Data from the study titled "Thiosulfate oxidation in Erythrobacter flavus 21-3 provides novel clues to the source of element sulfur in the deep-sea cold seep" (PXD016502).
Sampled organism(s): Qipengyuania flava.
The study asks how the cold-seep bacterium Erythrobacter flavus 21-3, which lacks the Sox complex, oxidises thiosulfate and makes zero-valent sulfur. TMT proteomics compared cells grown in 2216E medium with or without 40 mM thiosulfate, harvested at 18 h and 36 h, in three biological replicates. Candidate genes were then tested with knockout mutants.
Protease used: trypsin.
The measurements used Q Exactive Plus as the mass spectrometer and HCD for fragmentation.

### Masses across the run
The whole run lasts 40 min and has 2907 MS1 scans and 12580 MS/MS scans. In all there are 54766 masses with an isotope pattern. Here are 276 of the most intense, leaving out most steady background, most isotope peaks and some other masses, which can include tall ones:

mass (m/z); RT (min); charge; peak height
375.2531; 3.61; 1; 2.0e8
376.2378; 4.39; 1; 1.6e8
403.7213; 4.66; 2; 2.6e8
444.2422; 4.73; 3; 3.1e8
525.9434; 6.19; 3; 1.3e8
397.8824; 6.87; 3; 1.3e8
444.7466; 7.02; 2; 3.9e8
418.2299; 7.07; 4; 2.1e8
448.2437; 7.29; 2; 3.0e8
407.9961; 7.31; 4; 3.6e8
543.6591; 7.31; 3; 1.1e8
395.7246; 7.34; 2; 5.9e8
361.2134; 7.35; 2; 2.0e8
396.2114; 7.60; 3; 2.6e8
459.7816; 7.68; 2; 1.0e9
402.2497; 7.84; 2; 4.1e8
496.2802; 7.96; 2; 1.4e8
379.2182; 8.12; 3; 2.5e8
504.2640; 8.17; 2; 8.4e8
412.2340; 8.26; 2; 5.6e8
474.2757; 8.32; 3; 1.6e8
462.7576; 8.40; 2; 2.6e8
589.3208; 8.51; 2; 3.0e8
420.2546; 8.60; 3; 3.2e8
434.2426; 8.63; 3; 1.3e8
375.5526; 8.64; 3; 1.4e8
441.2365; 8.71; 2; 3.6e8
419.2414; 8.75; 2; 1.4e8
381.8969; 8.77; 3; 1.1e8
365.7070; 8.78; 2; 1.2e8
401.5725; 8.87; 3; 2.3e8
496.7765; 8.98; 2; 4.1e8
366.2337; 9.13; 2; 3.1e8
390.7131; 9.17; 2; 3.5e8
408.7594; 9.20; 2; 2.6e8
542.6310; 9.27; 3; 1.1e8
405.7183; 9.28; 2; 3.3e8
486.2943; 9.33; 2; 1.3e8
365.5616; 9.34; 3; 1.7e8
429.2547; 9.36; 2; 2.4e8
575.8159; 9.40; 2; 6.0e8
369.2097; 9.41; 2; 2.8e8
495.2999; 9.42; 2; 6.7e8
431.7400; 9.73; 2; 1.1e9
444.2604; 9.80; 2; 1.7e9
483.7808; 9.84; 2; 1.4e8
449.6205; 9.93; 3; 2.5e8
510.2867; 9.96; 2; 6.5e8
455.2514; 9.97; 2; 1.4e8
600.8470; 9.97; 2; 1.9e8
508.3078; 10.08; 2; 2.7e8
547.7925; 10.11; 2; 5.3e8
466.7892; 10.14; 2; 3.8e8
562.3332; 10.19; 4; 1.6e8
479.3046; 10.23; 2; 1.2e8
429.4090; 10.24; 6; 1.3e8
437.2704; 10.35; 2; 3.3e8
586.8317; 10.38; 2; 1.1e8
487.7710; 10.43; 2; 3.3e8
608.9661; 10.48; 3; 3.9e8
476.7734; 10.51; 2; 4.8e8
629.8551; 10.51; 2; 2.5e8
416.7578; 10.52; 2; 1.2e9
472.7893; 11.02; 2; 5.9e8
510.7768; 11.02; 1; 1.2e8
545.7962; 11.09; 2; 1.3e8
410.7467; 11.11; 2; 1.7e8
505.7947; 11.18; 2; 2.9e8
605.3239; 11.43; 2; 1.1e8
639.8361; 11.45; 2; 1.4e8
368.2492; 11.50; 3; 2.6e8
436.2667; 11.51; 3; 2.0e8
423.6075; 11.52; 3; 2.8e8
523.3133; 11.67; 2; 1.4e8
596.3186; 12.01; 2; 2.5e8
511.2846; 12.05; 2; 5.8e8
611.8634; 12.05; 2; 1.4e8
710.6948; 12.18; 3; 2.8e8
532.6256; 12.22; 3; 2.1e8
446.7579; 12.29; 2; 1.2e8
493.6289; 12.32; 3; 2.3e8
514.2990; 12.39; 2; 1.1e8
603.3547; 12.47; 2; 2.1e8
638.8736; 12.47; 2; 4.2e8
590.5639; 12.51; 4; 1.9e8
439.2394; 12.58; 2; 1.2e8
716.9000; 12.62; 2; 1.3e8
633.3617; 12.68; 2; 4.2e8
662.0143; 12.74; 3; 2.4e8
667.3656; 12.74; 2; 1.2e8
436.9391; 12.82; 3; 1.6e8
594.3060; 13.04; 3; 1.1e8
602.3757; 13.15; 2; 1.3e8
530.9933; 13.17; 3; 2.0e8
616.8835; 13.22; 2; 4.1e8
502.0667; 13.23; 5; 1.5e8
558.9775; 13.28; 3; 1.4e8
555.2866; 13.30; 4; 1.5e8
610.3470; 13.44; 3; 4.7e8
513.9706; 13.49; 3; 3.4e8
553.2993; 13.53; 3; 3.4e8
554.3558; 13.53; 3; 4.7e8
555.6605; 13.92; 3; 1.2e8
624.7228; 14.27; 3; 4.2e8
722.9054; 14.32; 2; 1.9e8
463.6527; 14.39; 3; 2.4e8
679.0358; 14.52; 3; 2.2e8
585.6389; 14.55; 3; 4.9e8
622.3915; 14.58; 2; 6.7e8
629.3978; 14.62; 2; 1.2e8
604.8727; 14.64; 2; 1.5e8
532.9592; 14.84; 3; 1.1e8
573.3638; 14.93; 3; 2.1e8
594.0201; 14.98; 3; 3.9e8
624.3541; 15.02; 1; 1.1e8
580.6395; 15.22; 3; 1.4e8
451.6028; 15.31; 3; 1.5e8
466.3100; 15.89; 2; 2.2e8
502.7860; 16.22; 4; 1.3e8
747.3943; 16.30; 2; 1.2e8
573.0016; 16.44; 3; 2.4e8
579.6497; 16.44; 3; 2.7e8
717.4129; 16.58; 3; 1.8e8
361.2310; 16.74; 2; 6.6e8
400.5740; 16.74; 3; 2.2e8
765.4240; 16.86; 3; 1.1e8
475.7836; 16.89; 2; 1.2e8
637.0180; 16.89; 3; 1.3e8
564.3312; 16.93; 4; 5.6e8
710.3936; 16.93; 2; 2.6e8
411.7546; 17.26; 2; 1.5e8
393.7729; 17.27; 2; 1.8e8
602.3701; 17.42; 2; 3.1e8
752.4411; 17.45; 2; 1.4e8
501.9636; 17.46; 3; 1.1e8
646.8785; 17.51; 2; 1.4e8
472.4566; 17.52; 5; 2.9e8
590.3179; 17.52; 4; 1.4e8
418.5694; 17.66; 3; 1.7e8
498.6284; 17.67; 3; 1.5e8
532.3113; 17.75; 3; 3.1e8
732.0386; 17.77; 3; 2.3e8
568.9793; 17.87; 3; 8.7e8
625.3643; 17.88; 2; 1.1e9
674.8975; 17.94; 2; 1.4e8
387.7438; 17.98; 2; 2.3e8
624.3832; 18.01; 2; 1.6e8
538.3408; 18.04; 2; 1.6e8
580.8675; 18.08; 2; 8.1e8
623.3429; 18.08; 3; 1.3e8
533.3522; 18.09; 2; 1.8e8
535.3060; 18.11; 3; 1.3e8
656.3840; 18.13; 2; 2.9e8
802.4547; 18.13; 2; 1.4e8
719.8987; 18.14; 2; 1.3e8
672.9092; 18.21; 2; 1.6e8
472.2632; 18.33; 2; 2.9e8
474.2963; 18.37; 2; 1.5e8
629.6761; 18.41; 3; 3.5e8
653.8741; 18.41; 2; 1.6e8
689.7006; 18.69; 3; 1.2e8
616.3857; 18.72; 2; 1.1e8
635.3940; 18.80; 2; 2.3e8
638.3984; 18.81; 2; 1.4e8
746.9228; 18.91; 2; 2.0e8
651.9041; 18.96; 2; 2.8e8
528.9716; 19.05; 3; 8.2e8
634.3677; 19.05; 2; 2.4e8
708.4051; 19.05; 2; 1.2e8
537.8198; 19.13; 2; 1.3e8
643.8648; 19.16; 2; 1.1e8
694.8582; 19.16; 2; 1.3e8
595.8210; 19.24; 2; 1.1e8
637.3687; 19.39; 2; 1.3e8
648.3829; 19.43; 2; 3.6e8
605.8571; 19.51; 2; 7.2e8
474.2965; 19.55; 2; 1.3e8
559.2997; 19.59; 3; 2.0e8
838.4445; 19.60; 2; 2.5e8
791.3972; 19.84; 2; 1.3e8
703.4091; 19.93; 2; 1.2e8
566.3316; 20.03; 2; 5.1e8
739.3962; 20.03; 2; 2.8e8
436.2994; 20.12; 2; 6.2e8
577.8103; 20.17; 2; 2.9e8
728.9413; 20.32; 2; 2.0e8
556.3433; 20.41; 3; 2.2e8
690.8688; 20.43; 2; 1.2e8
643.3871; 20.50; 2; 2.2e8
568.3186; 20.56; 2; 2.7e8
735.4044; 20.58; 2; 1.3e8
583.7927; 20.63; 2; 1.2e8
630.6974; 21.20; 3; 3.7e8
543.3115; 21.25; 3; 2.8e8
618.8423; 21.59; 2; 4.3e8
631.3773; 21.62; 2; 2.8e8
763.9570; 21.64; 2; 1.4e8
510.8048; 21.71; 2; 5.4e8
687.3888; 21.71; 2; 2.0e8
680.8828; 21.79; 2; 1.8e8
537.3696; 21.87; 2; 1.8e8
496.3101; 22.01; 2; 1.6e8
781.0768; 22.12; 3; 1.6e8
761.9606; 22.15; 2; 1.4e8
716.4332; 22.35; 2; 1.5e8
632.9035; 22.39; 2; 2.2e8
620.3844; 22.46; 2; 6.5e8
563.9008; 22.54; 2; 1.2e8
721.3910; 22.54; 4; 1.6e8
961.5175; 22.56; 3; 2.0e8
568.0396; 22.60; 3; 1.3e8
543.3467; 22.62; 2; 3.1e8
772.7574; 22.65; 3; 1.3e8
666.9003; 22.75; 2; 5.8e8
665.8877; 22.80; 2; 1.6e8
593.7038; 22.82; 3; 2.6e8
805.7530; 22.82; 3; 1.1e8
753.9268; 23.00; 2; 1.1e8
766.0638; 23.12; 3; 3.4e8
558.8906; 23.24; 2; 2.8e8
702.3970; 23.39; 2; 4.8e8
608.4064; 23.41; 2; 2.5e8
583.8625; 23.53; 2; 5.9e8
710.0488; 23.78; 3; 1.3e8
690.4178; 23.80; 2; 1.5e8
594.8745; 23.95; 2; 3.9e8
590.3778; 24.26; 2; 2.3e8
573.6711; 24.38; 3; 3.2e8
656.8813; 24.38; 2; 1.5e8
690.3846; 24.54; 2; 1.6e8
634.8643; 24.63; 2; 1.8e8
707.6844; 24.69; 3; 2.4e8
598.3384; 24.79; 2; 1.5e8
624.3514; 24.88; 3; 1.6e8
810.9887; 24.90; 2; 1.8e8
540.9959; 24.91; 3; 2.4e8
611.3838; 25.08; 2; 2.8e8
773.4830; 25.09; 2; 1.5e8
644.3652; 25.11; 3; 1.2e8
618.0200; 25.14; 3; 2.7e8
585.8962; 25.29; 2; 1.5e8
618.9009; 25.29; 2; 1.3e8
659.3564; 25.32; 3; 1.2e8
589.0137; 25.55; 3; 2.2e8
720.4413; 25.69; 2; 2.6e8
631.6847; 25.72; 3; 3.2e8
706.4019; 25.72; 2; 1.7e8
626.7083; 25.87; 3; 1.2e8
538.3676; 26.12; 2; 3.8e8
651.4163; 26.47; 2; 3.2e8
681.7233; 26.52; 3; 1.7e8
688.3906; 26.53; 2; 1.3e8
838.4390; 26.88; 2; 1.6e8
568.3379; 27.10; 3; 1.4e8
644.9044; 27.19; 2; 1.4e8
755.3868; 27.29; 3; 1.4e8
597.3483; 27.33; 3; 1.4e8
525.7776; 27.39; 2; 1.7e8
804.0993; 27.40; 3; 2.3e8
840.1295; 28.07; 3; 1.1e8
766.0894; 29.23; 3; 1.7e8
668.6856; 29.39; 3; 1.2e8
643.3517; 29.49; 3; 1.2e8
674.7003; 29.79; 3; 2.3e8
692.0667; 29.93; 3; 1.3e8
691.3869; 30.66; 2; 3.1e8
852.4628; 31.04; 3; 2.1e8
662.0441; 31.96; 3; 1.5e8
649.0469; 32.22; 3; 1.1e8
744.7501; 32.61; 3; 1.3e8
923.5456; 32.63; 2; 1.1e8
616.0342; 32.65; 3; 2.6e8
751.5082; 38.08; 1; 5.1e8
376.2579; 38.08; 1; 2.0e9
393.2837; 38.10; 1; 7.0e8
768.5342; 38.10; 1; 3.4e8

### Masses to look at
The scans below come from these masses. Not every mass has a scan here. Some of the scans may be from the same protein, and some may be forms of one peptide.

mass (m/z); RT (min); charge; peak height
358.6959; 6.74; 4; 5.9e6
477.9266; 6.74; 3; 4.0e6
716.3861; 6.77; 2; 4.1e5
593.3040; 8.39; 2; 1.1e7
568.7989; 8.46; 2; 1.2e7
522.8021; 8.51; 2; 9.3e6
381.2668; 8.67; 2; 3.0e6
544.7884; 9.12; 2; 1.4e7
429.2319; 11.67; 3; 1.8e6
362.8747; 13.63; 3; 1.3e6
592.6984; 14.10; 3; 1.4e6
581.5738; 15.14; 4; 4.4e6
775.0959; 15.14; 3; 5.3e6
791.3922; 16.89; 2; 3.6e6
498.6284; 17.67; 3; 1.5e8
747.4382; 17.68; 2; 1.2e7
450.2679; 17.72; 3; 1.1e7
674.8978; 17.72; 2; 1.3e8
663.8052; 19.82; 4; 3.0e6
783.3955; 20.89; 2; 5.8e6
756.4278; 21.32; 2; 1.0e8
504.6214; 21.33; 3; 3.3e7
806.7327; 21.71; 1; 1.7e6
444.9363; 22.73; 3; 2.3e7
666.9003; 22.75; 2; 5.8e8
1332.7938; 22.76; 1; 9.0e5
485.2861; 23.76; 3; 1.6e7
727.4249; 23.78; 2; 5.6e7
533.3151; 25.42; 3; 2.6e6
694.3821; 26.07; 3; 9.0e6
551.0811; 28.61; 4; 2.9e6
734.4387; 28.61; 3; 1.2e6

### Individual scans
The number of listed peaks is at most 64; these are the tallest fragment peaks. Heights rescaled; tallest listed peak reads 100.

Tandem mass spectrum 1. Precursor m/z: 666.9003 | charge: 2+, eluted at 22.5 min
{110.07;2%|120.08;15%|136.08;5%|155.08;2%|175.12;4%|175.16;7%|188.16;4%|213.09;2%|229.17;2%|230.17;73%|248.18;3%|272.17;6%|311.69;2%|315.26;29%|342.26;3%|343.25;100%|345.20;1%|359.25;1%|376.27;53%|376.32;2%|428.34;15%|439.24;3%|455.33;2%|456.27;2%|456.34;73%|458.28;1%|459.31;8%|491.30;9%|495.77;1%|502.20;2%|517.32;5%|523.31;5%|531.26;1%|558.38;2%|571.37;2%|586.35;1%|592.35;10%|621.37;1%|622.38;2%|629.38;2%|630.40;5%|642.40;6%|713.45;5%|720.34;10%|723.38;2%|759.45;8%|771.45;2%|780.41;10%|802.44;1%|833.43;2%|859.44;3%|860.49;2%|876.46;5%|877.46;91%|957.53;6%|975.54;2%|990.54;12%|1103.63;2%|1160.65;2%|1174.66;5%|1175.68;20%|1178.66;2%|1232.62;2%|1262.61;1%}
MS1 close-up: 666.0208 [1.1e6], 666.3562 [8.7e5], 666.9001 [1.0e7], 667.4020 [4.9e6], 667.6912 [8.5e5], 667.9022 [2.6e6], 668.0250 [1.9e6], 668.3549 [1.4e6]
Peptide: [+229.1629]-LIPGMTDK[+229.1629]
P(correct): 0.99
Matched peaks: 343.25: b1; 877.46: y6; 456.34: b2; 230.17: tag ion; 376.27: y1; 315.26: a1; 428.34: a2; 990.54: y7; 592.35: y3; 780.41: y5; 491.30: y2; 957.53: b7; 859.44: y6-H2O; 439.24: y6²⁺; 155.08: PG internal; 723.38: y4; 502.20: PGMTD internal; 495.77: y7²⁺; 359.25: y1-NH3

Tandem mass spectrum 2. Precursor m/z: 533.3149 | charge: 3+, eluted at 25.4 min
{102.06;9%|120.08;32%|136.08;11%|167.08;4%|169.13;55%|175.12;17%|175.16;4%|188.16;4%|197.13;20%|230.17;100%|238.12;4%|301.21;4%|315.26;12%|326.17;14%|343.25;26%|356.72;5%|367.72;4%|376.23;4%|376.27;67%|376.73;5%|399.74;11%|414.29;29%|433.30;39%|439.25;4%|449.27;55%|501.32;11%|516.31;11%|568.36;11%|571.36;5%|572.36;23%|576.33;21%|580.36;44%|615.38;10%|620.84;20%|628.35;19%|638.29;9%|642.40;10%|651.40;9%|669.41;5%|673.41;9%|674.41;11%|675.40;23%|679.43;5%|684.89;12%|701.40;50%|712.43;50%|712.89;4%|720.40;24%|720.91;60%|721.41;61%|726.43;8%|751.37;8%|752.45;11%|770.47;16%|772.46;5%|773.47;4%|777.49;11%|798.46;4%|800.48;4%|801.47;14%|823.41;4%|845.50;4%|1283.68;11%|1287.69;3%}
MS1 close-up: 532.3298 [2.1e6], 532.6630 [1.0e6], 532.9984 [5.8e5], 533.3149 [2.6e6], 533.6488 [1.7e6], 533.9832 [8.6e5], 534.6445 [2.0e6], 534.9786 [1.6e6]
Peptide: no peptide assigned

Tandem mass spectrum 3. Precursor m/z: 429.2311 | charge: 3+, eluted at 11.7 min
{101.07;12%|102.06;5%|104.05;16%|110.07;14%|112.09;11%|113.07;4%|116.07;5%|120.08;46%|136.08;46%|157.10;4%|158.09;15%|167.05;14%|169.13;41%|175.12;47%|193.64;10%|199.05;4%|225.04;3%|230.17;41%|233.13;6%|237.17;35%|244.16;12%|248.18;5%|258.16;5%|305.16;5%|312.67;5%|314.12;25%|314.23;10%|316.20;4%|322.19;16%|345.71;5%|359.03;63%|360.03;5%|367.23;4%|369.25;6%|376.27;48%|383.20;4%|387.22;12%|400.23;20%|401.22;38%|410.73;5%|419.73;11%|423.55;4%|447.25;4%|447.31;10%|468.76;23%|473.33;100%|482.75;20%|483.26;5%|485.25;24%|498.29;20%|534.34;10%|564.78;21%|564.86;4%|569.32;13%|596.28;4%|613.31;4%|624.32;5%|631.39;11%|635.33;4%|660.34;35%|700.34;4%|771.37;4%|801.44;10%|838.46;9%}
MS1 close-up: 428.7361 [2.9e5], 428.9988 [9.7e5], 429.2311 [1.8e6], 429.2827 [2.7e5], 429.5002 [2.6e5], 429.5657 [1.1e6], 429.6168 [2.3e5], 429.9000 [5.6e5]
Peptide: [+229.1629]-REASQYFR
P(correct): 0.99
Matched peaks: 175.12: y1; 120.08: immonium F; 136.08: immonium Y; 230.17: tag ion; 401.22: b5²⁺; 485.25: y3; 498.29: b2-NH3; 482.75: b6²⁺; 322.19: y2; 158.09: y1-NH3; 569.32: b3-NH3; 101.07: immonium Q; 112.09: immonium R-NH3; 801.44: b5; 193.64: b1²⁺; 305.16: y2-NH3; 102.06: immonium E; 258.16: b2²⁺; 613.31: y4; 771.37: y6; 700.34: y5; 423.55: precursor-NH3³⁺; 596.28: y4-NH3

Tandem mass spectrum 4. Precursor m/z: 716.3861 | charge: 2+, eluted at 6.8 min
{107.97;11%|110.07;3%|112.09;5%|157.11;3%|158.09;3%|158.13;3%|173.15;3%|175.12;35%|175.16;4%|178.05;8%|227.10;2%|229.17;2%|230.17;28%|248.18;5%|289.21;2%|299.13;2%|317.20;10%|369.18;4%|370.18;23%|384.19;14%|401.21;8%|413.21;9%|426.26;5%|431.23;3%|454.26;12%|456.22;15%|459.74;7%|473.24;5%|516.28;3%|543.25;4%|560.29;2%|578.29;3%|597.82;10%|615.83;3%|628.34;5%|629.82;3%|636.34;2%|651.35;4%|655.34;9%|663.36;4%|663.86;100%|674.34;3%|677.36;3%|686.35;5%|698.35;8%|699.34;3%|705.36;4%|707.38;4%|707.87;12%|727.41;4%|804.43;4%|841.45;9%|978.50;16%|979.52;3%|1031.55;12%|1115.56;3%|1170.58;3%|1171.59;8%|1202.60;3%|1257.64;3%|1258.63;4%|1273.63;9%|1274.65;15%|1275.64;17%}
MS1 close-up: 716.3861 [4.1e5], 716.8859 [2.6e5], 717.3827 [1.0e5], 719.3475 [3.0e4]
Peptide: [+229.1629]-SHHNVGGLPER
P(correct): 0.99
Matched peaks: 175.12: y1; 230.17: tag ion; 978.50: y9; 384.19: y3-NH3; 707.87: precursor-NH3²⁺; 1031.55: b8; 454.26: b2; 317.20: b1; 841.45: y8; 401.21: y3; 459.74: b7²⁺; 112.09: immonium R-NH3; 426.26: a2; 628.34: y6; 727.41: y7; 705.36: b4; 707.38: precursor-H2O²⁺; 1258.63: b10 13C; 804.43: b5; 158.09: y1-NH3; 516.28: b8²⁺; 110.07: immonium H; 1115.56: y10; 431.23: b6²⁺; 1257.64: b10; 157.11: y1-H2O; 289.21: a1

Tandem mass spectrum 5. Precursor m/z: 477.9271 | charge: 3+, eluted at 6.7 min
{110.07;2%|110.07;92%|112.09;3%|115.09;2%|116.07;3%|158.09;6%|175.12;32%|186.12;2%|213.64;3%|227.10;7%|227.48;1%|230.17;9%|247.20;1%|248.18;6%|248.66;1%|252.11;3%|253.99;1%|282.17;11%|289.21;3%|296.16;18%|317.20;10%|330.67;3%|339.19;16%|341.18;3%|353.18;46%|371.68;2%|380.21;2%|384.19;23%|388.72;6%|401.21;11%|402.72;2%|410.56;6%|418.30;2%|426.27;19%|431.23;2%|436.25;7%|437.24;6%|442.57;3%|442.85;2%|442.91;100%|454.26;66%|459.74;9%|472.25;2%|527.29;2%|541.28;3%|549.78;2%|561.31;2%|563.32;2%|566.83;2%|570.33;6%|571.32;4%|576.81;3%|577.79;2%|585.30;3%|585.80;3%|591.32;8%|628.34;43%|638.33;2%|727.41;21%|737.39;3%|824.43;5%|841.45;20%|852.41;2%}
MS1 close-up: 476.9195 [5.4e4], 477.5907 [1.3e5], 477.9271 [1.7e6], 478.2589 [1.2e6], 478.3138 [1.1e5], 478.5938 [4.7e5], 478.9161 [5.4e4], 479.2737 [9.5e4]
The same neutral mass as scan 4, at another charge and at about the same time. Recurring here: that scan's b2, b6²⁺, b7²⁺, y1, y3, y6, y7 and y8.
Peptide: [+229.1629]-SHHNVGGLPER
P(correct): 0.99
Matched peaks: 110.07: immonium H; 454.26: b2; 353.18: b4²⁺; 628.34: y6; 175.12: y1; 384.19: y3-NH3; 727.41: y7; 841.45: y8; 426.27: a2; 296.16: b3²⁺; 401.21: y3; 317.20: b1; 230.17: tag ion; 459.74: b7²⁺; 591.32: b3; 436.25: b2-H2O; 227.10: PE internal; 158.09: y1-NH3; 824.43: y8-NH3; 571.32: y5; 289.21: a1; 252.11: HN internal; 112.09: immonium R-NH3; 472.25: precursor-NH3³⁺; 549.78: y10-NH3²⁺; 431.23: b6²⁺; 402.72: b5²⁺

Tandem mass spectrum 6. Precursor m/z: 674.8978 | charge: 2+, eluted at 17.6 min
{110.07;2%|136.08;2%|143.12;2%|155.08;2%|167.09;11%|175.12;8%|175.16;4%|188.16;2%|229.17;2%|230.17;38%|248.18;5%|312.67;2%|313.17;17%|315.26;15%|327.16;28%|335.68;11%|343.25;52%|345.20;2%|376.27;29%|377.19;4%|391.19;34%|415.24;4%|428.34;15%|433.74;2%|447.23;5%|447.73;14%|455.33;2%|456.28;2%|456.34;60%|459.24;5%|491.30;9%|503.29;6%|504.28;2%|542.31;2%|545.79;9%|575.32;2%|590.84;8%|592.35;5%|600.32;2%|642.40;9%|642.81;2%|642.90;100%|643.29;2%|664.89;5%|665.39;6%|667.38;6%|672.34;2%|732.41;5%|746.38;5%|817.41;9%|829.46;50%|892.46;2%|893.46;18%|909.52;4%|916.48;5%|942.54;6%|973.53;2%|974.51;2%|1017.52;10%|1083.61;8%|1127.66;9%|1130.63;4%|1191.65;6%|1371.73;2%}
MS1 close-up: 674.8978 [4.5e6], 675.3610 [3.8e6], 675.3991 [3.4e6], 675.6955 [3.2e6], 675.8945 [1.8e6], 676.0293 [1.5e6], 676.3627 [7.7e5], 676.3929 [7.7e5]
Against scan 1, this peptide measures about 15.99 Da heavier. Shared peaks include scan 1's b1, b2, y1, y2 and y3. Moved by the same mass, divided by the ion's charge: scan 1's b7 to 973.53, y6 to 893.46, y6²⁺ to 447.23.
Peptide: [+229.1629]-LIPGM[+15.9949]TDK[+229.1629]
P(correct): 0.98
Matched peaks: 642.90: precursor-CH4SO²⁺; 456.34: b2; 343.25: b1; 829.46: y6-CH4SO; 230.17: tag ion; 376.27: y1; 893.46: y6; 428.34: a2; 315.26: a1; 491.30: y2; 942.54: y7-CH4SO; 592.35: y3; 732.41: y5-CH4SO; 447.23: y6²⁺; 909.52: b7-CH4SO; 575.32: y3-NH3; 973.53: b7

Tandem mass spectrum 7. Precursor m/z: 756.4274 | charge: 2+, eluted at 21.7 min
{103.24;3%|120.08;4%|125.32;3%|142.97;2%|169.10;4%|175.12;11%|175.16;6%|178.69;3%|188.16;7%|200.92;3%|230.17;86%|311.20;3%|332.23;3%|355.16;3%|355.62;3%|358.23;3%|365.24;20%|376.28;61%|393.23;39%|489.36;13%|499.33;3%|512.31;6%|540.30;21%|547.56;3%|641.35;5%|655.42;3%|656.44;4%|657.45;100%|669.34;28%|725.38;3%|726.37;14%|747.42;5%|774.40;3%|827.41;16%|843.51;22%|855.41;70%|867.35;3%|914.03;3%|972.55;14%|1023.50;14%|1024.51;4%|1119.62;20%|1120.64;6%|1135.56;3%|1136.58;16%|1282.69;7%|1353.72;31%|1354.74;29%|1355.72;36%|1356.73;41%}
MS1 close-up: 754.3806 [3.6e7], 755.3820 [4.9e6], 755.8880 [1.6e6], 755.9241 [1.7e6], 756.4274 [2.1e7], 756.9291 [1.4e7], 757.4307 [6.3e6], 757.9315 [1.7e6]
Peptide: [+229.1629]-YFEGEPAIK[+229.1629]
P(correct): 0.99
Matched peaks: 657.45: y4; 230.17: tag ion; 855.41: b5; 376.28: y1; 393.23: b1; 669.34: b3; 843.51: y6; 540.30: b2; 365.24: a1; 1119.62: y8; 827.41: a5; 1136.58: b8; 1023.50: b7; 972.55: y7; 726.37: b4; 489.36: y2; 512.31: a2; 747.42: precursor-H2O²⁺; 641.35: a3; 120.08: immonium F; 169.10: PA internal; 355.16: GEPA internal

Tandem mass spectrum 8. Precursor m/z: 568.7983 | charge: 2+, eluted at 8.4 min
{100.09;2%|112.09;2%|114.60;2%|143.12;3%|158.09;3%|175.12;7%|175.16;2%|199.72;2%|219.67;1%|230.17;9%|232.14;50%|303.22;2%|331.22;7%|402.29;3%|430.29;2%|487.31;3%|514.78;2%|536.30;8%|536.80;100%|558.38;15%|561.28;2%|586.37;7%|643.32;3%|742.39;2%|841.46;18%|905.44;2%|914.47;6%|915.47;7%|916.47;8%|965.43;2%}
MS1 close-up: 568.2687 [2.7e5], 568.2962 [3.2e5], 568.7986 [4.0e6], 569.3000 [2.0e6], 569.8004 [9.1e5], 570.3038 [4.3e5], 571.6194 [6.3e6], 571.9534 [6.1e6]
Peptide: [+229.1629]-TVGVM[+15.9949]GDGR
P(correct): 0.99
Matched peaks: 536.80: precursor-CH4SO²⁺; 232.14: y2; 841.46: b7-CH4SO; 558.38: a4; 230.17: tag ion; 175.12: y1; 586.37: b4; 331.22: b1; 158.09: y1-NH3; 643.32: y7-CH4SO; 402.29: a2; 487.31: b3; 905.44: b7; 303.22: a1; 112.09: immonium R-NH3; 430.29: b2

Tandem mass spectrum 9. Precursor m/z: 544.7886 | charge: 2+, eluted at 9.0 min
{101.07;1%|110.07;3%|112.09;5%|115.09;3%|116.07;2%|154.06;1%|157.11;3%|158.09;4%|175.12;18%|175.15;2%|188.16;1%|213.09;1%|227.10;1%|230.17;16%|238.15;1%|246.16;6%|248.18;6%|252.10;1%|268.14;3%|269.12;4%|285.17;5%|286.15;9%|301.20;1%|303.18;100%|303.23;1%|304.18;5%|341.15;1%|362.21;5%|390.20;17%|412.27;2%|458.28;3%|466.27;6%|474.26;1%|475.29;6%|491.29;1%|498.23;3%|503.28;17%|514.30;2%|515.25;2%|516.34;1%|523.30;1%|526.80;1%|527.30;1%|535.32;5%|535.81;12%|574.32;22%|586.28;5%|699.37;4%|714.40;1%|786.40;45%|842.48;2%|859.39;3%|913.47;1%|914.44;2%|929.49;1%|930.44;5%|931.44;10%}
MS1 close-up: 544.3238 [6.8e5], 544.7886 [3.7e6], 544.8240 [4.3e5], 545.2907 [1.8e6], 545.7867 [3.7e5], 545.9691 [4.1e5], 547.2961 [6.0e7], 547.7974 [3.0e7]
Peptide: [+229.1629]-C[+57.0215]IAPDQR
P(correct): 0.98
Matched peaks: 303.18: y2; 786.40: b5; 574.32: b3; 175.12: y1; 390.20: b1; 503.28: b2; 230.17: tag ion; 286.15: y2-NH3; 475.29: a2; 362.21: a1; 285.17: y2-H2O; 586.28: y5; 112.09: immonium R-NH3; 158.09: y1-NH3; 699.37: y6; 498.23: y4-NH3; 157.11: y1-H2O; 515.25: y4; 213.09: PD internal; 101.07: immonium Q; 341.15: PDQ internal

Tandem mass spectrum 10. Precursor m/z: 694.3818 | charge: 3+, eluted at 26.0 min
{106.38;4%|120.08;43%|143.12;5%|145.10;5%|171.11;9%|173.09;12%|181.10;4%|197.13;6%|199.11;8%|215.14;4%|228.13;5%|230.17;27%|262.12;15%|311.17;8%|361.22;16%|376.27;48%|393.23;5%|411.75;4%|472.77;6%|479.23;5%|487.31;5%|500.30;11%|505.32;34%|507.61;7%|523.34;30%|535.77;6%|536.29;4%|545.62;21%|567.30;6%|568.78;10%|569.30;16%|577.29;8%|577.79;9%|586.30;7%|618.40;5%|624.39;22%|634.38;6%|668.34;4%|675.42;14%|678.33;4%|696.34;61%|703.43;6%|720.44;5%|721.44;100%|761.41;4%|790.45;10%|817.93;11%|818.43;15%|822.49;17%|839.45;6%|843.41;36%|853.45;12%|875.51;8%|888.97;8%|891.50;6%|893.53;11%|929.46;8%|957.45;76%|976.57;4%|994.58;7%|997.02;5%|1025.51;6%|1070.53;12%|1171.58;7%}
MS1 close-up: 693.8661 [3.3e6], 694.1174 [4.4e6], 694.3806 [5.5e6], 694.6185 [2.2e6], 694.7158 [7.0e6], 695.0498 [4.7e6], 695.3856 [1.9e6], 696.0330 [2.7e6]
Peptide: no confident match

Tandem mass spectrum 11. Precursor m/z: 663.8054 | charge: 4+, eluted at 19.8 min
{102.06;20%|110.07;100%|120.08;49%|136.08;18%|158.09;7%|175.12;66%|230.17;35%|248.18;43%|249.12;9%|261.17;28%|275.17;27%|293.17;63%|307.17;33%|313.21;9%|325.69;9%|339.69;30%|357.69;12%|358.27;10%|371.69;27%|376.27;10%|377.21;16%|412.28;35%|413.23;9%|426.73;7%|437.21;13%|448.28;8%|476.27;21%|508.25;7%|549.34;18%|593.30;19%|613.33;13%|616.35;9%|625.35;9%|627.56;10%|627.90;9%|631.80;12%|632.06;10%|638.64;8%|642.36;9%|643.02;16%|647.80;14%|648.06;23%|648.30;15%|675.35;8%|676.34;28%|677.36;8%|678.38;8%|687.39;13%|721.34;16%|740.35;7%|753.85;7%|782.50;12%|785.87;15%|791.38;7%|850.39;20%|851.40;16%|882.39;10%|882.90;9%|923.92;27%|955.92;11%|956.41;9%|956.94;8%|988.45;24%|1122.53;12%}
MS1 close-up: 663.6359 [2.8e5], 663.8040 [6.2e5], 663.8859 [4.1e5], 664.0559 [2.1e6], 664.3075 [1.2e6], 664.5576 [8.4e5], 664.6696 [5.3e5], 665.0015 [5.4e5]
Peptide: [+229.1629]-M[+15.9949]VHEFEEYRPYADM[+15.9949]GVFDR
P(correct): 0.99
Matched peaks: 110.07: immonium H; 175.12: y1; 120.08: immonium F; 412.28: b2-CH4SO; 230.17: tag ion; 307.17: b3²⁺; 676.34: y6-CH4SO; 923.92: y15-CH4SO²⁺; 371.69: b4²⁺; 648.06: precursor-CH4SO⁴⁺ 13C; 476.27: b2; 102.06: immonium E; 850.39: y14-CH4SO²⁺; 593.30: y5; 136.08: immonium Y; 549.34: b3-CH4SO; 377.21: b1; 648.30: precursor-CH4SO⁴⁺ 13C2; 647.80: precursor-CH4SO⁴⁺; 437.21: y3; 613.33: b3; 1122.53: y10-CH4SO; 955.92: y15²⁺; 882.39: y14²⁺; 448.28: a2; 956.94: b13²⁺; 158.09: y1-NH3

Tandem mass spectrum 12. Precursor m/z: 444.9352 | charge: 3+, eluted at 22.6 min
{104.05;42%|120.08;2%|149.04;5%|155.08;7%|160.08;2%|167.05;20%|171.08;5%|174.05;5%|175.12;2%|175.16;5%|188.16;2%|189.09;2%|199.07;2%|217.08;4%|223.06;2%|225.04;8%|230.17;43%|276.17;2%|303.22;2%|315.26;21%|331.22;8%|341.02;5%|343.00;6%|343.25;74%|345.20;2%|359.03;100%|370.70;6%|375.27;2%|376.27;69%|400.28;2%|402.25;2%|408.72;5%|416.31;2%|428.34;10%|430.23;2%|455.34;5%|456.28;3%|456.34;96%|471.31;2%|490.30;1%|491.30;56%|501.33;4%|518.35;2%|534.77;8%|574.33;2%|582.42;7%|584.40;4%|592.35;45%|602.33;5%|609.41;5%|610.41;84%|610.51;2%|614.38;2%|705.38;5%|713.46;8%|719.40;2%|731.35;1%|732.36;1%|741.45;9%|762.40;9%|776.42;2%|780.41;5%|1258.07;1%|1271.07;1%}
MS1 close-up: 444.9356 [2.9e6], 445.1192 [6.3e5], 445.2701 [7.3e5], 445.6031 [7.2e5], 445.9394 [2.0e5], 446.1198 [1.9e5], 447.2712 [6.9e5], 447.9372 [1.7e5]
Same neutral mass as scan 1, at another charge and at about the same time. Recurring here: that scan's b1, b2, y1, y2, y3 and y5.
Peptide: [+229.1629]-LIPGMTDK[+229.1629]
P(correct): 0.99
Matched peaks: 456.34: b2; 610.41: b4; 343.25: b1; 376.27: y1; 491.30: y2; 592.35: y3; 230.17: tag ion; 104.05: immonium M; 315.26: a1; 428.34: a2; 741.45: b5; 762.40: y5-H2O; 713.46: a5; 155.08: PG internal; 582.42: a4; 705.38: y4-H2O; 780.41: y5; 217.08: TD internal; 189.09: TD-CO internal; 574.33: y3-H2O; 430.23: y6-H2O²⁺; 199.07: TD-H2O internal

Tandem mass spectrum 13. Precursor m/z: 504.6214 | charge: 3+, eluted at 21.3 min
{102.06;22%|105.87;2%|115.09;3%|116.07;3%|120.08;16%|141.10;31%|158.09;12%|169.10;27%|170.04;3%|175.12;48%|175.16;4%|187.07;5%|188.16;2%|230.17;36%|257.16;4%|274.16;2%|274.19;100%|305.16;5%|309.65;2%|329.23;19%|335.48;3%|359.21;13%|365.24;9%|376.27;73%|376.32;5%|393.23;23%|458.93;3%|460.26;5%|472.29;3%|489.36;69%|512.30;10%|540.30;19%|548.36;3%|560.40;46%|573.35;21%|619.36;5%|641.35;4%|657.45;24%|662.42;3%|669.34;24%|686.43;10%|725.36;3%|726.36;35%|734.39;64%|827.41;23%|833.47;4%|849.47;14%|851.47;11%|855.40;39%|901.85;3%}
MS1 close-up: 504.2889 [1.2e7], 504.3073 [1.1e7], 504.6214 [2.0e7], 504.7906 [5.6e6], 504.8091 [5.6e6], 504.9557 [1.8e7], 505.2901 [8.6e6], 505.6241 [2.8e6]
The same neutral mass as scan 7, at another charge and at about the same time. Shared peaks include that scan's b1, b2, b3, b4, b5, y1, y2 and y4.
Peptide: [+229.1629]-YFEGEPAIK[+229.1629]
P(correct): 0.99
Matched peaks: 376.27: y1; 489.36: y2; 560.40: y3; 855.40: b5; 230.17: tag ion; 726.36: b4; 141.10: PA-CO internal; 169.10: PA internal; 669.34: b3; 657.45: y4; 393.23: b1; 827.41: a5; 102.06: immonium E; 329.23: y4²⁺; 540.30: b2; 120.08: immonium F; 512.30: a2; 365.24: a1; 187.07: EG internal; 641.35: a3

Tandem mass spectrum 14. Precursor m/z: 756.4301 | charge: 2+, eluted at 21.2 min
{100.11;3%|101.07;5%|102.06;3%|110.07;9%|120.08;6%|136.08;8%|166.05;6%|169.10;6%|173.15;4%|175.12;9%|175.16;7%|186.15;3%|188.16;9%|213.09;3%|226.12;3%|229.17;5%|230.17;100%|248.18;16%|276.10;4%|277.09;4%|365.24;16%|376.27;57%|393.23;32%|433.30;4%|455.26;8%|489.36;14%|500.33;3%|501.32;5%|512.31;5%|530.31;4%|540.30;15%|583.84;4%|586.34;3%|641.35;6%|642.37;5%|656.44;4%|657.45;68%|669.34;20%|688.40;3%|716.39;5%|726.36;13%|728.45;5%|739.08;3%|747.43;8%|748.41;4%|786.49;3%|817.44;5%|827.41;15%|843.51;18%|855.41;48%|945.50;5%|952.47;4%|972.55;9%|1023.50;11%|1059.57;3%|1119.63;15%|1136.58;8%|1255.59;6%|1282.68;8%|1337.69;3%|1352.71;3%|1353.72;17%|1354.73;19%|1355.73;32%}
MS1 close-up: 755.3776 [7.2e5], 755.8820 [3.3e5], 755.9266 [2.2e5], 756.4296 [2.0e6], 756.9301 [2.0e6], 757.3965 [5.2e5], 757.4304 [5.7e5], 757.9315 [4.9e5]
The same neutral mass as scan 13, in a different charge state and at about the same time. Shared peaks include scan 13's b1, b2, b3, b4, b5, y1, y2 and y4.
Peptide: [+229.1629]-YFEGEPAIK[+229.1629]
P(correct): 0.99
Matched peaks: 230.17: tag ion; 657.45: y4; 376.27: y1; 855.41: b5; 393.23: b1; 669.34: b3; 843.51: y6; 365.24: a1; 1119.63: y8; 540.30: b2; 827.41: a5; 489.36: y2; 726.36: b4; 1023.50: b7; 972.55: y7; 136.08: immonium Y; 747.43: precursor-H2O²⁺; 1136.58: b8; 169.10: PA internal; 120.08: immonium F; 641.35: a3; 512.31: a2; 952.47: b6; 102.06: immonium E; 786.49: y5

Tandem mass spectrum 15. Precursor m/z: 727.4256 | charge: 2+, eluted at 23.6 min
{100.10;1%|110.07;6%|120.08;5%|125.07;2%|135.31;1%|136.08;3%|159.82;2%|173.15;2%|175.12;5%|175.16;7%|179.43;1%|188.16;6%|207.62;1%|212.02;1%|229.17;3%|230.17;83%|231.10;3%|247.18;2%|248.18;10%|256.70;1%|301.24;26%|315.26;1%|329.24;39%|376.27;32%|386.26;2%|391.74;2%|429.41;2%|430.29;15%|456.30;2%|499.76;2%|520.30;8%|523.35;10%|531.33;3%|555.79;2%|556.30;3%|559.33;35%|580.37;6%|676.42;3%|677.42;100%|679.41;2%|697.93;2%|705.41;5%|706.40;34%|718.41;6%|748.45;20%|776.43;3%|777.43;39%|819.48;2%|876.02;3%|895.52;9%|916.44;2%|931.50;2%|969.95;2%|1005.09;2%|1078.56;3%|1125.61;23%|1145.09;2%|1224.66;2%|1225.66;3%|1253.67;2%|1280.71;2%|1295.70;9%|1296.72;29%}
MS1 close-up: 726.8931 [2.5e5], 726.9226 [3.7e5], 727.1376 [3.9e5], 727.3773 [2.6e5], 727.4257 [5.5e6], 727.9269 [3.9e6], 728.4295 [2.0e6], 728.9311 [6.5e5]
Peptide: [+229.1629]-VTEFAPGFK[+229.1629]
P(correct): 0.99
Matched peaks: 677.42: y4; 230.17: tag ion; 777.43: b5; 329.24: b1; 559.33: b3; 706.40: b4; 376.27: y1; 301.24: a1; 1125.61: y8; 748.45: y5; 430.29: b2; 523.35: y2; 895.52: y6; 580.37: y3; 718.41: precursor-H2O²⁺; 120.08: immonium F; 531.33: a3; 1078.56: b8; 231.10: TE internal; 931.50: b7

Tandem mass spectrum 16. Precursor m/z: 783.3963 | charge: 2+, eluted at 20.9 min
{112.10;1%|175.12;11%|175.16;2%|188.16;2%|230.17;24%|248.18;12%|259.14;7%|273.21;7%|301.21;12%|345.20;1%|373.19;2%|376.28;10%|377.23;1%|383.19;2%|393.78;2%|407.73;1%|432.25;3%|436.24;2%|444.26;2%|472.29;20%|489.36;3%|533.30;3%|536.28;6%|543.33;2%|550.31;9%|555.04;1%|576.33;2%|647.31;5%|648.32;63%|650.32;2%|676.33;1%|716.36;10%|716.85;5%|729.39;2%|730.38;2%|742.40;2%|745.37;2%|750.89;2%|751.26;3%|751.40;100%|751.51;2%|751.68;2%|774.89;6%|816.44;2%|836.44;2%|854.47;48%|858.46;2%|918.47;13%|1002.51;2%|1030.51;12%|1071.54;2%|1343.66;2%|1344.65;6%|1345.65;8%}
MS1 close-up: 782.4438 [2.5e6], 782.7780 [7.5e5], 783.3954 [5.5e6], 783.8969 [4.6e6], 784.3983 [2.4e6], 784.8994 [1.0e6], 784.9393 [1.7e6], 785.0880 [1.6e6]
Peptide: [+229.1629]-AMTDPLGDM[+15.9949]LTR
P(correct): 0.99
Matched peaks: 751.40: precursor-CH4SO²⁺; 648.32: b4; 854.47: y8-CH4SO; 230.17: tag ion; 472.29: y4-CH4SO; 918.47: y8; 301.21: b1; 1030.51: b8; 175.12: y1; 273.21: a1; 259.14: y2-NH3; 536.28: y4; 774.89: precursor-NH3²⁺; 533.30: b3; 432.25: b2; 1002.51: a8; 858.46: b6; 383.19: DPLG internal; 745.37: b5

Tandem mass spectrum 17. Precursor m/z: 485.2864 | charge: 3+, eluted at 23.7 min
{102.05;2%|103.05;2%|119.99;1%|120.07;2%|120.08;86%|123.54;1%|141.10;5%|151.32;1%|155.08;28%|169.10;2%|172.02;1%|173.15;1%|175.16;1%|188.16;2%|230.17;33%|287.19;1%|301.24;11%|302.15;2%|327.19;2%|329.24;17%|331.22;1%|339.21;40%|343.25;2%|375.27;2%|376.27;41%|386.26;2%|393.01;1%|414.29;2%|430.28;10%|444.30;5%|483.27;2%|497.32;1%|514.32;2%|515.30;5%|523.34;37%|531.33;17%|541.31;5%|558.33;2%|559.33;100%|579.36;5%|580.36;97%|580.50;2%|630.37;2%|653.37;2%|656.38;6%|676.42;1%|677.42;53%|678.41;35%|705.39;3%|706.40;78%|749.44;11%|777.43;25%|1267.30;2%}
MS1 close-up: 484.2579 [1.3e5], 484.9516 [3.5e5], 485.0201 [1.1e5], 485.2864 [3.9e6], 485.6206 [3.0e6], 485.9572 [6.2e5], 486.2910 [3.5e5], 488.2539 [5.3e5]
The same neutral mass as scan 15, in a different charge state and at about the same time. Shared peaks include that scan's b2, b3, b4, b5, y1, y2, y3 and y4.
Peptide: [+229.1629]-VTEFAPGFK[+229.1629]
P(correct): 0.99
Matched peaks: 559.33: b3; 580.36: y3; 120.08: immonium F; 706.40: b4; 677.42: y4; 376.27: y1; 339.21: y4²⁺; 523.34: y2; 678.41: a4; 230.17: tag ion; 155.08: PG internal; 777.43: b5; 531.33: a3; 329.24: b1; 749.44: a5; 301.24: a1; 430.28: b2; 541.31: b3-H2O; 141.10: AP-CO internal; 102.05: immonium E; 169.10: AP internal

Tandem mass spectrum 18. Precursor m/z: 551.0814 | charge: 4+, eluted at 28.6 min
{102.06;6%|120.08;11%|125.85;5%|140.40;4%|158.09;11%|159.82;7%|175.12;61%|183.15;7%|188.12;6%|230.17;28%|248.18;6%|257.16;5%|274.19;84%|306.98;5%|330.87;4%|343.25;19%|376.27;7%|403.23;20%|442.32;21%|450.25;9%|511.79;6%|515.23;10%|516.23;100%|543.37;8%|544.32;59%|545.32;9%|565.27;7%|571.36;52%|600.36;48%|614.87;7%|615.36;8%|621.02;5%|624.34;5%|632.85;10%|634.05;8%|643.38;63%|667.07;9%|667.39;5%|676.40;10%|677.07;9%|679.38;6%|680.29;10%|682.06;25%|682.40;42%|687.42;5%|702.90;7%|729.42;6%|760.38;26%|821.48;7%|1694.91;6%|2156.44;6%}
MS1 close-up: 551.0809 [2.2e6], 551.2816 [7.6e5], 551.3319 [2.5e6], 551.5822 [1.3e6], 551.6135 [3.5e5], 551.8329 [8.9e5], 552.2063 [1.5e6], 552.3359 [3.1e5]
Peptide: [+229.1629]-LVEPLRELFK[+229.1629]DEVR
P(correct): 0.99
Matched peaks: 274.19: y2; 643.38: b12³⁺; 175.12: y1; 544.32: y11³⁺; 571.36: b3; 600.36: b11³⁺; 230.17: tag ion; 442.32: b2; 403.23: y3; 343.25: b1; 120.08: immonium F; 158.09: y1-NH3; 676.40: b13³⁺; 632.85: y8²⁺; 543.37: a3; 102.06: immonium E; 511.79: y6²⁺; 624.34: y8-NH3²⁺; 257.16: y2-NH3

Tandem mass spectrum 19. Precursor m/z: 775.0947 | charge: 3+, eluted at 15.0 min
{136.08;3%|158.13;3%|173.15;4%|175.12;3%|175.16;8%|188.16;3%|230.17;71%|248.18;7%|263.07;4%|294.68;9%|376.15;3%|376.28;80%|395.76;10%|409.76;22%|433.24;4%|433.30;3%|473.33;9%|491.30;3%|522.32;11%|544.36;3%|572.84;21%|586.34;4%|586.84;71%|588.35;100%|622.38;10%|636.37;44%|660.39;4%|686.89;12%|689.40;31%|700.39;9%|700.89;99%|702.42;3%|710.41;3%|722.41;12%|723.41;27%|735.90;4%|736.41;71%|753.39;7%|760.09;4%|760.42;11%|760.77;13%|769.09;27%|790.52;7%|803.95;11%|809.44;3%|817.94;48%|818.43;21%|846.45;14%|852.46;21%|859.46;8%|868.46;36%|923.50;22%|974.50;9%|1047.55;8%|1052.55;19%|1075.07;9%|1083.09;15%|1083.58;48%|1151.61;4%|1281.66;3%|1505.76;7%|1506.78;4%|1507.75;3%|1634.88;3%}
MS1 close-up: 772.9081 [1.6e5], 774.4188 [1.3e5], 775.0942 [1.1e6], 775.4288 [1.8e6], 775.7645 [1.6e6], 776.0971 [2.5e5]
Peptide: [+229.1629]-GSSK[+229.1629]PQEVEAYTPDK[+229.1629]
P(correct): 0.99
Matched peaks: 588.35: y3; 700.89: b9²⁺; 376.28: y1; 230.17: tag ion; 736.41: b10²⁺; 586.84: b7²⁺; 817.94: b11²⁺; 636.37: b8²⁺; 868.46: b12²⁺; 689.40: y4; 769.09: precursor-H2O³⁺; 923.50: y6; 409.76: b4²⁺; 852.46: y5; 1052.55: y7; 522.32: b6²⁺; 974.50: b14²⁺; 294.68: y3²⁺; 859.46: b12-H2O²⁺; 1505.76: y11; 753.39: y11²⁺; 1151.61: y8; 136.08: immonium Y; 491.30: y2; 1634.88: b11

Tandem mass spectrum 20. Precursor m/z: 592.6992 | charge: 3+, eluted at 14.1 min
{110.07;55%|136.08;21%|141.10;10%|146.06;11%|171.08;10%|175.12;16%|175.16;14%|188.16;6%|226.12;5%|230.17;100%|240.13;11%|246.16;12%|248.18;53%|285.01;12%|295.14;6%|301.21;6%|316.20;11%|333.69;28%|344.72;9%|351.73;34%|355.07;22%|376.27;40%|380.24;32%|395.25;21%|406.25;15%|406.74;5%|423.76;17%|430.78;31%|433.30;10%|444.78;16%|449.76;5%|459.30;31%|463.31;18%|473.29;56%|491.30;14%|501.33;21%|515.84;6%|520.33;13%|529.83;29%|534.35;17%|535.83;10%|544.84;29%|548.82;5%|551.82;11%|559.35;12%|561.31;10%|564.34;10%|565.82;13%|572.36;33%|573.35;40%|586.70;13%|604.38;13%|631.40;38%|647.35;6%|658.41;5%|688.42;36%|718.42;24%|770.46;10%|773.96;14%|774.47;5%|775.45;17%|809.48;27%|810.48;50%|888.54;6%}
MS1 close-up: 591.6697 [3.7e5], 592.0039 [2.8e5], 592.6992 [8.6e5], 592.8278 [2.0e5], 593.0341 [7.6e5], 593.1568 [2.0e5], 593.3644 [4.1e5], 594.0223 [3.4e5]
Peptide: unassigned

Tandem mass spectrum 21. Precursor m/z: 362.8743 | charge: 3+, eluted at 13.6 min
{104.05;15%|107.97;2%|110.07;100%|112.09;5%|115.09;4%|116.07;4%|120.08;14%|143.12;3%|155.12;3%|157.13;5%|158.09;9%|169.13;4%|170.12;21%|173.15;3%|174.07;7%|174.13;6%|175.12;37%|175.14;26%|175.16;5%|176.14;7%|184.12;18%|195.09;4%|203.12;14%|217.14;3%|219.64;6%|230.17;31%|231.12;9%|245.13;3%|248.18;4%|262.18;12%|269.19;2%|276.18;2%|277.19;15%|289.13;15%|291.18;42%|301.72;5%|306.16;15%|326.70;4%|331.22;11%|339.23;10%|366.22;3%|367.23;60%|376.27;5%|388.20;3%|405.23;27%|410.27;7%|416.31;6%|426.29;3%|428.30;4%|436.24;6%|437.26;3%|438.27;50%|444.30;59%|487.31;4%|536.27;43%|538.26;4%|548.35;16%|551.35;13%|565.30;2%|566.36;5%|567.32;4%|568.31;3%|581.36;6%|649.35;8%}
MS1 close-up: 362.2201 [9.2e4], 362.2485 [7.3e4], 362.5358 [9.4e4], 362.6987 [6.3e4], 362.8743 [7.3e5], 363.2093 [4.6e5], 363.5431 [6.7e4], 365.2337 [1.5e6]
Peptide: [+229.1629]-HALMVMR
P(correct): 0.99
Matched peaks: 110.07: immonium H; 367.23: b1; 438.27: b2; 536.27: y4; 175.12: y1; 230.17: tag ion; 405.23: y3; 184.12: b1²⁺; 306.16: y2; 289.13: y2-NH3; 104.05: immonium M; 203.12: MV-CO internal; 551.35: b3; 339.23: a1; 158.09: y1-NH3; 231.12: MV internal; 649.35: y5; 410.27: a2; 219.64: b2²⁺; 112.09: immonium R-NH3; 245.13: LM internal; 217.14: LM-CO internal; 388.20: y3-NH3; 276.18: b3²⁺

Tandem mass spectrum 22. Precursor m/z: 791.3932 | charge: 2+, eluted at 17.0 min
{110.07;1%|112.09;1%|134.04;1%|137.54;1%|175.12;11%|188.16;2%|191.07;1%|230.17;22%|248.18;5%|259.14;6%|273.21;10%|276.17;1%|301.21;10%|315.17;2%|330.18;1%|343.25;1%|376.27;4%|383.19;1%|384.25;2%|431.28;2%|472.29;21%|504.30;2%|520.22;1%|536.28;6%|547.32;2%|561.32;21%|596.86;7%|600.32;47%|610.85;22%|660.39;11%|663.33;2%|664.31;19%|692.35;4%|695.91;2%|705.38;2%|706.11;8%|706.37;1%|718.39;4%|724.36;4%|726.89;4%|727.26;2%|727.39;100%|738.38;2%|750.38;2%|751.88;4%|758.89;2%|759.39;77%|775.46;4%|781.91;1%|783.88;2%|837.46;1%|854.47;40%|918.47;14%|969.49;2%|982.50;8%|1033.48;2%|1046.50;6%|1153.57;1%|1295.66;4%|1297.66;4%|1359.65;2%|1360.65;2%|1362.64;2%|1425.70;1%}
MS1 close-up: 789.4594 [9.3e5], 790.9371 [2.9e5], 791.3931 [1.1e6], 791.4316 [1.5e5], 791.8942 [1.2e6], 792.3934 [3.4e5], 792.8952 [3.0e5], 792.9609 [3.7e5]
Against scan 16, the neutral mass is about 15.99 Da heavier. Recurring here: scan 16's b1, y1, y4 and y8. Moved by the same mass: that scan's b4 to 664.31, b8 to 1046.50.
Peptide: [+229.1629]-AM[+15.9949]TDPLGDM[+15.9949]LTR
P(correct): 0.90
Matched peaks: 759.39: precursor-CH4SO²⁺; 600.32: b4-CH4SO; 854.47: y8-CH4SO; 230.17: tag ion; 472.29: y4-CH4SO; 664.31: b4; 918.47: y8; 175.12: y1; 301.21: b1; 273.21: a1; 982.50: b8-CH4SO; 536.28: y4; 259.14: y2-NH3; 1046.50: b8; 384.25: b2-CH4SO; 1033.48: y9; 112.09: immonium R-NH3; 276.17: y2

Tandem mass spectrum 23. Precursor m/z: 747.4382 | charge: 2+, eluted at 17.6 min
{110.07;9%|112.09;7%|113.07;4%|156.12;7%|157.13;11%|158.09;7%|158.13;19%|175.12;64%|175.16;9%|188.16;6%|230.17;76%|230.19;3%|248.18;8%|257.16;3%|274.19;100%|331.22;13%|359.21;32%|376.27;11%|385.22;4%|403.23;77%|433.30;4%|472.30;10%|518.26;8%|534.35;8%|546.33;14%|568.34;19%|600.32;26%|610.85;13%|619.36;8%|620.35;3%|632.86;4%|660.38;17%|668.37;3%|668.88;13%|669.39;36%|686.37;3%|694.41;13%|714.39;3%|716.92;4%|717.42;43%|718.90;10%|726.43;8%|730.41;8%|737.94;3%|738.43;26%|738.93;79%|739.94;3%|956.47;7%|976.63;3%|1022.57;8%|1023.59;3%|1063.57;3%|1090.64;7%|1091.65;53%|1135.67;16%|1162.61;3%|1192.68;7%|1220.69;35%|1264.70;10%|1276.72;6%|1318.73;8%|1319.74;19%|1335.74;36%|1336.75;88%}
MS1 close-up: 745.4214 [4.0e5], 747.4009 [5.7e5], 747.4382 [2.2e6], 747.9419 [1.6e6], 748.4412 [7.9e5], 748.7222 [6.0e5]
Compared with scan 18, this peptide measures about 707.43 Da lighter. Shared peaks include scan 18's y1, y2 and y3.
Peptide: [+229.1629]-ELFK[+229.1629]DEVR
P(correct): 0.99
Matched peaks: 274.19: y2; 738.93: precursor-NH3²⁺; 403.23: y3; 230.17: tag ion; 175.12: y1; 1091.65: b5; 1220.69: b6; 359.21: b1; 738.43: precursor-H2O²⁺; 568.34: y7²⁺; 660.38: b7²⁺; 1135.67: y7; 546.33: b5²⁺; 610.85: b6²⁺; 331.22: a1; 472.30: b2; 1022.57: y6; 518.26: y4; 619.36: b3; 158.09: y1-NH3; 112.09: immonium R-NH3; 385.22: y3-H2O; 257.16: y2-NH3; 976.63: b4

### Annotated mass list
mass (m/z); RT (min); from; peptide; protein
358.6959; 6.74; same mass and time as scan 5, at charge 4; [+229.1629]-SHHNVGGLPER; guaA
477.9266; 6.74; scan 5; [+229.1629]-SHHNVGGLPER; guaA
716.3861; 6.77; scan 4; [+229.1629]-SHHNVGGLPER; guaA
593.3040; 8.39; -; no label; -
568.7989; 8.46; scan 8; [+229.1629]-TVGVM[+15.9949]GDGR; guaA
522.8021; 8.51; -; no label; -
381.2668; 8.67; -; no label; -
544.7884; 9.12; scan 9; [+229.1629]-C[+57.0215]IAPDQR; Epoxide hydrolase (A0A3T1CHC2)
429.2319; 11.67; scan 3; [+229.1629]-REASQYFR; Epoxide hydrolase (A0A3T1CHC2)
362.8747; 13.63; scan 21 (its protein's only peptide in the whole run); [+229.1629]-HALMVMR; trmB (rests on one peptide)
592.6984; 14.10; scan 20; no label; -
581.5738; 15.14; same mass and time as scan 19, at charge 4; [+229.1629]-GSSK[+229.1629]PQEVEAYTPDK[+229.1629]; Epoxide hydrolase (A0A3T1CHC2)
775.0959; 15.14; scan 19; [+229.1629]-GSSK[+229.1629]PQEVEAYTPDK[+229.1629]; Epoxide hydrolase (A0A3T1CHC2)
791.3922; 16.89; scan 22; [+229.1629]-AM[+15.9949]TDPLGDM[+15.9949]LTR; rpsH
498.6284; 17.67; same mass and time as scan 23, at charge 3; [+229.1629]-ELFK[+229.1629]DEVR; guaA
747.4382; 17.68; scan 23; [+229.1629]-ELFK[+229.1629]DEVR; guaA
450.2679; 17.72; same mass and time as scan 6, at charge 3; [+229.1629]-LIPGM[+15.9949]TDK[+229.1629]; Helix-hairpin-helix domain-containing protein (A0A3T1CL58)
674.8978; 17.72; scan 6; [+229.1629]-LIPGM[+15.9949]TDK[+229.1629]; Helix-hairpin-helix domain-containing protein (A0A3T1CL58)
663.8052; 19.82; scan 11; [+229.1629]-M[+15.9949]VHEFEEYRPYADM[+15.9949]GVFDR; Helix-hairpin-helix domain-containing protein (A0A3T1CL58)
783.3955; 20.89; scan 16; [+229.1629]-AMTDPLGDM[+15.9949]LTR; rpsH
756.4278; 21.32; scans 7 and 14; [+229.1629]-YFEGEPAIK[+229.1629]; rpsH
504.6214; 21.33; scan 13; [+229.1629]-YFEGEPAIK[+229.1629]; rpsH
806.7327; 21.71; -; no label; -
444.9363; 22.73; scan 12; [+229.1629]-LIPGMTDK[+229.1629]; Helix-hairpin-helix domain-containing protein (A0A3T1CL58)
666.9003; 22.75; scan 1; [+229.1629]-LIPGMTDK[+229.1629]; Helix-hairpin-helix domain-containing protein (A0A3T1CL58)
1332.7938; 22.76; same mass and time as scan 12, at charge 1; [+229.1629]-LIPGMTDK[+229.1629]; Helix-hairpin-helix domain-containing protein (A0A3T1CL58)
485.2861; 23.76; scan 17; [+229.1629]-VTEFAPGFK[+229.1629]; guaA
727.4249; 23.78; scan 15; [+229.1629]-VTEFAPGFK[+229.1629]; guaA
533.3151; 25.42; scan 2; no label; -
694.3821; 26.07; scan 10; no label; -
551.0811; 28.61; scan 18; [+229.1629]-LVEPLRELFK[+229.1629]DEVR; guaA
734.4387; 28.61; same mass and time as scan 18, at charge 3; [+229.1629]-LVEPLRELFK[+229.1629]DEVR; guaA

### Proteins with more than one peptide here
- Scans 1, 6, 11 and 12: 2 peptides of Helix-hairpin-helix domain-containing protein (EKJ_25730, A0A3T1CL58, Qipengyuania flava). These scans cover residues 123-149 of its 169 residues.
- Scans 3, 9 and 19: 3 peptides of Epoxide hydrolase (EKJ_12360, A0A3T1CHC2, Qipengyuania flava). These scans cover residues 55-61, 65-79 and 146-153 of its 300 residues.
- Scans 4, 5, 8, 15, 17, 18 and 23: 5 peptides of GMP synthase [glutamine-hydrolyzing] (guaA, A0A5P6N9C2, Qipengyuania flava). These scans cover residues 146-154, 356-366, 371-384 and 455-463 of its 524 residues.
- Scans 7, 13, 14, 16 and 22: 2 peptides of Small ribosomal subunit protein uS8 (rpsH, A0A222EU26, Qipengyuania flava). These scans cover residues 2-13 and 66-74 of its 131 residues.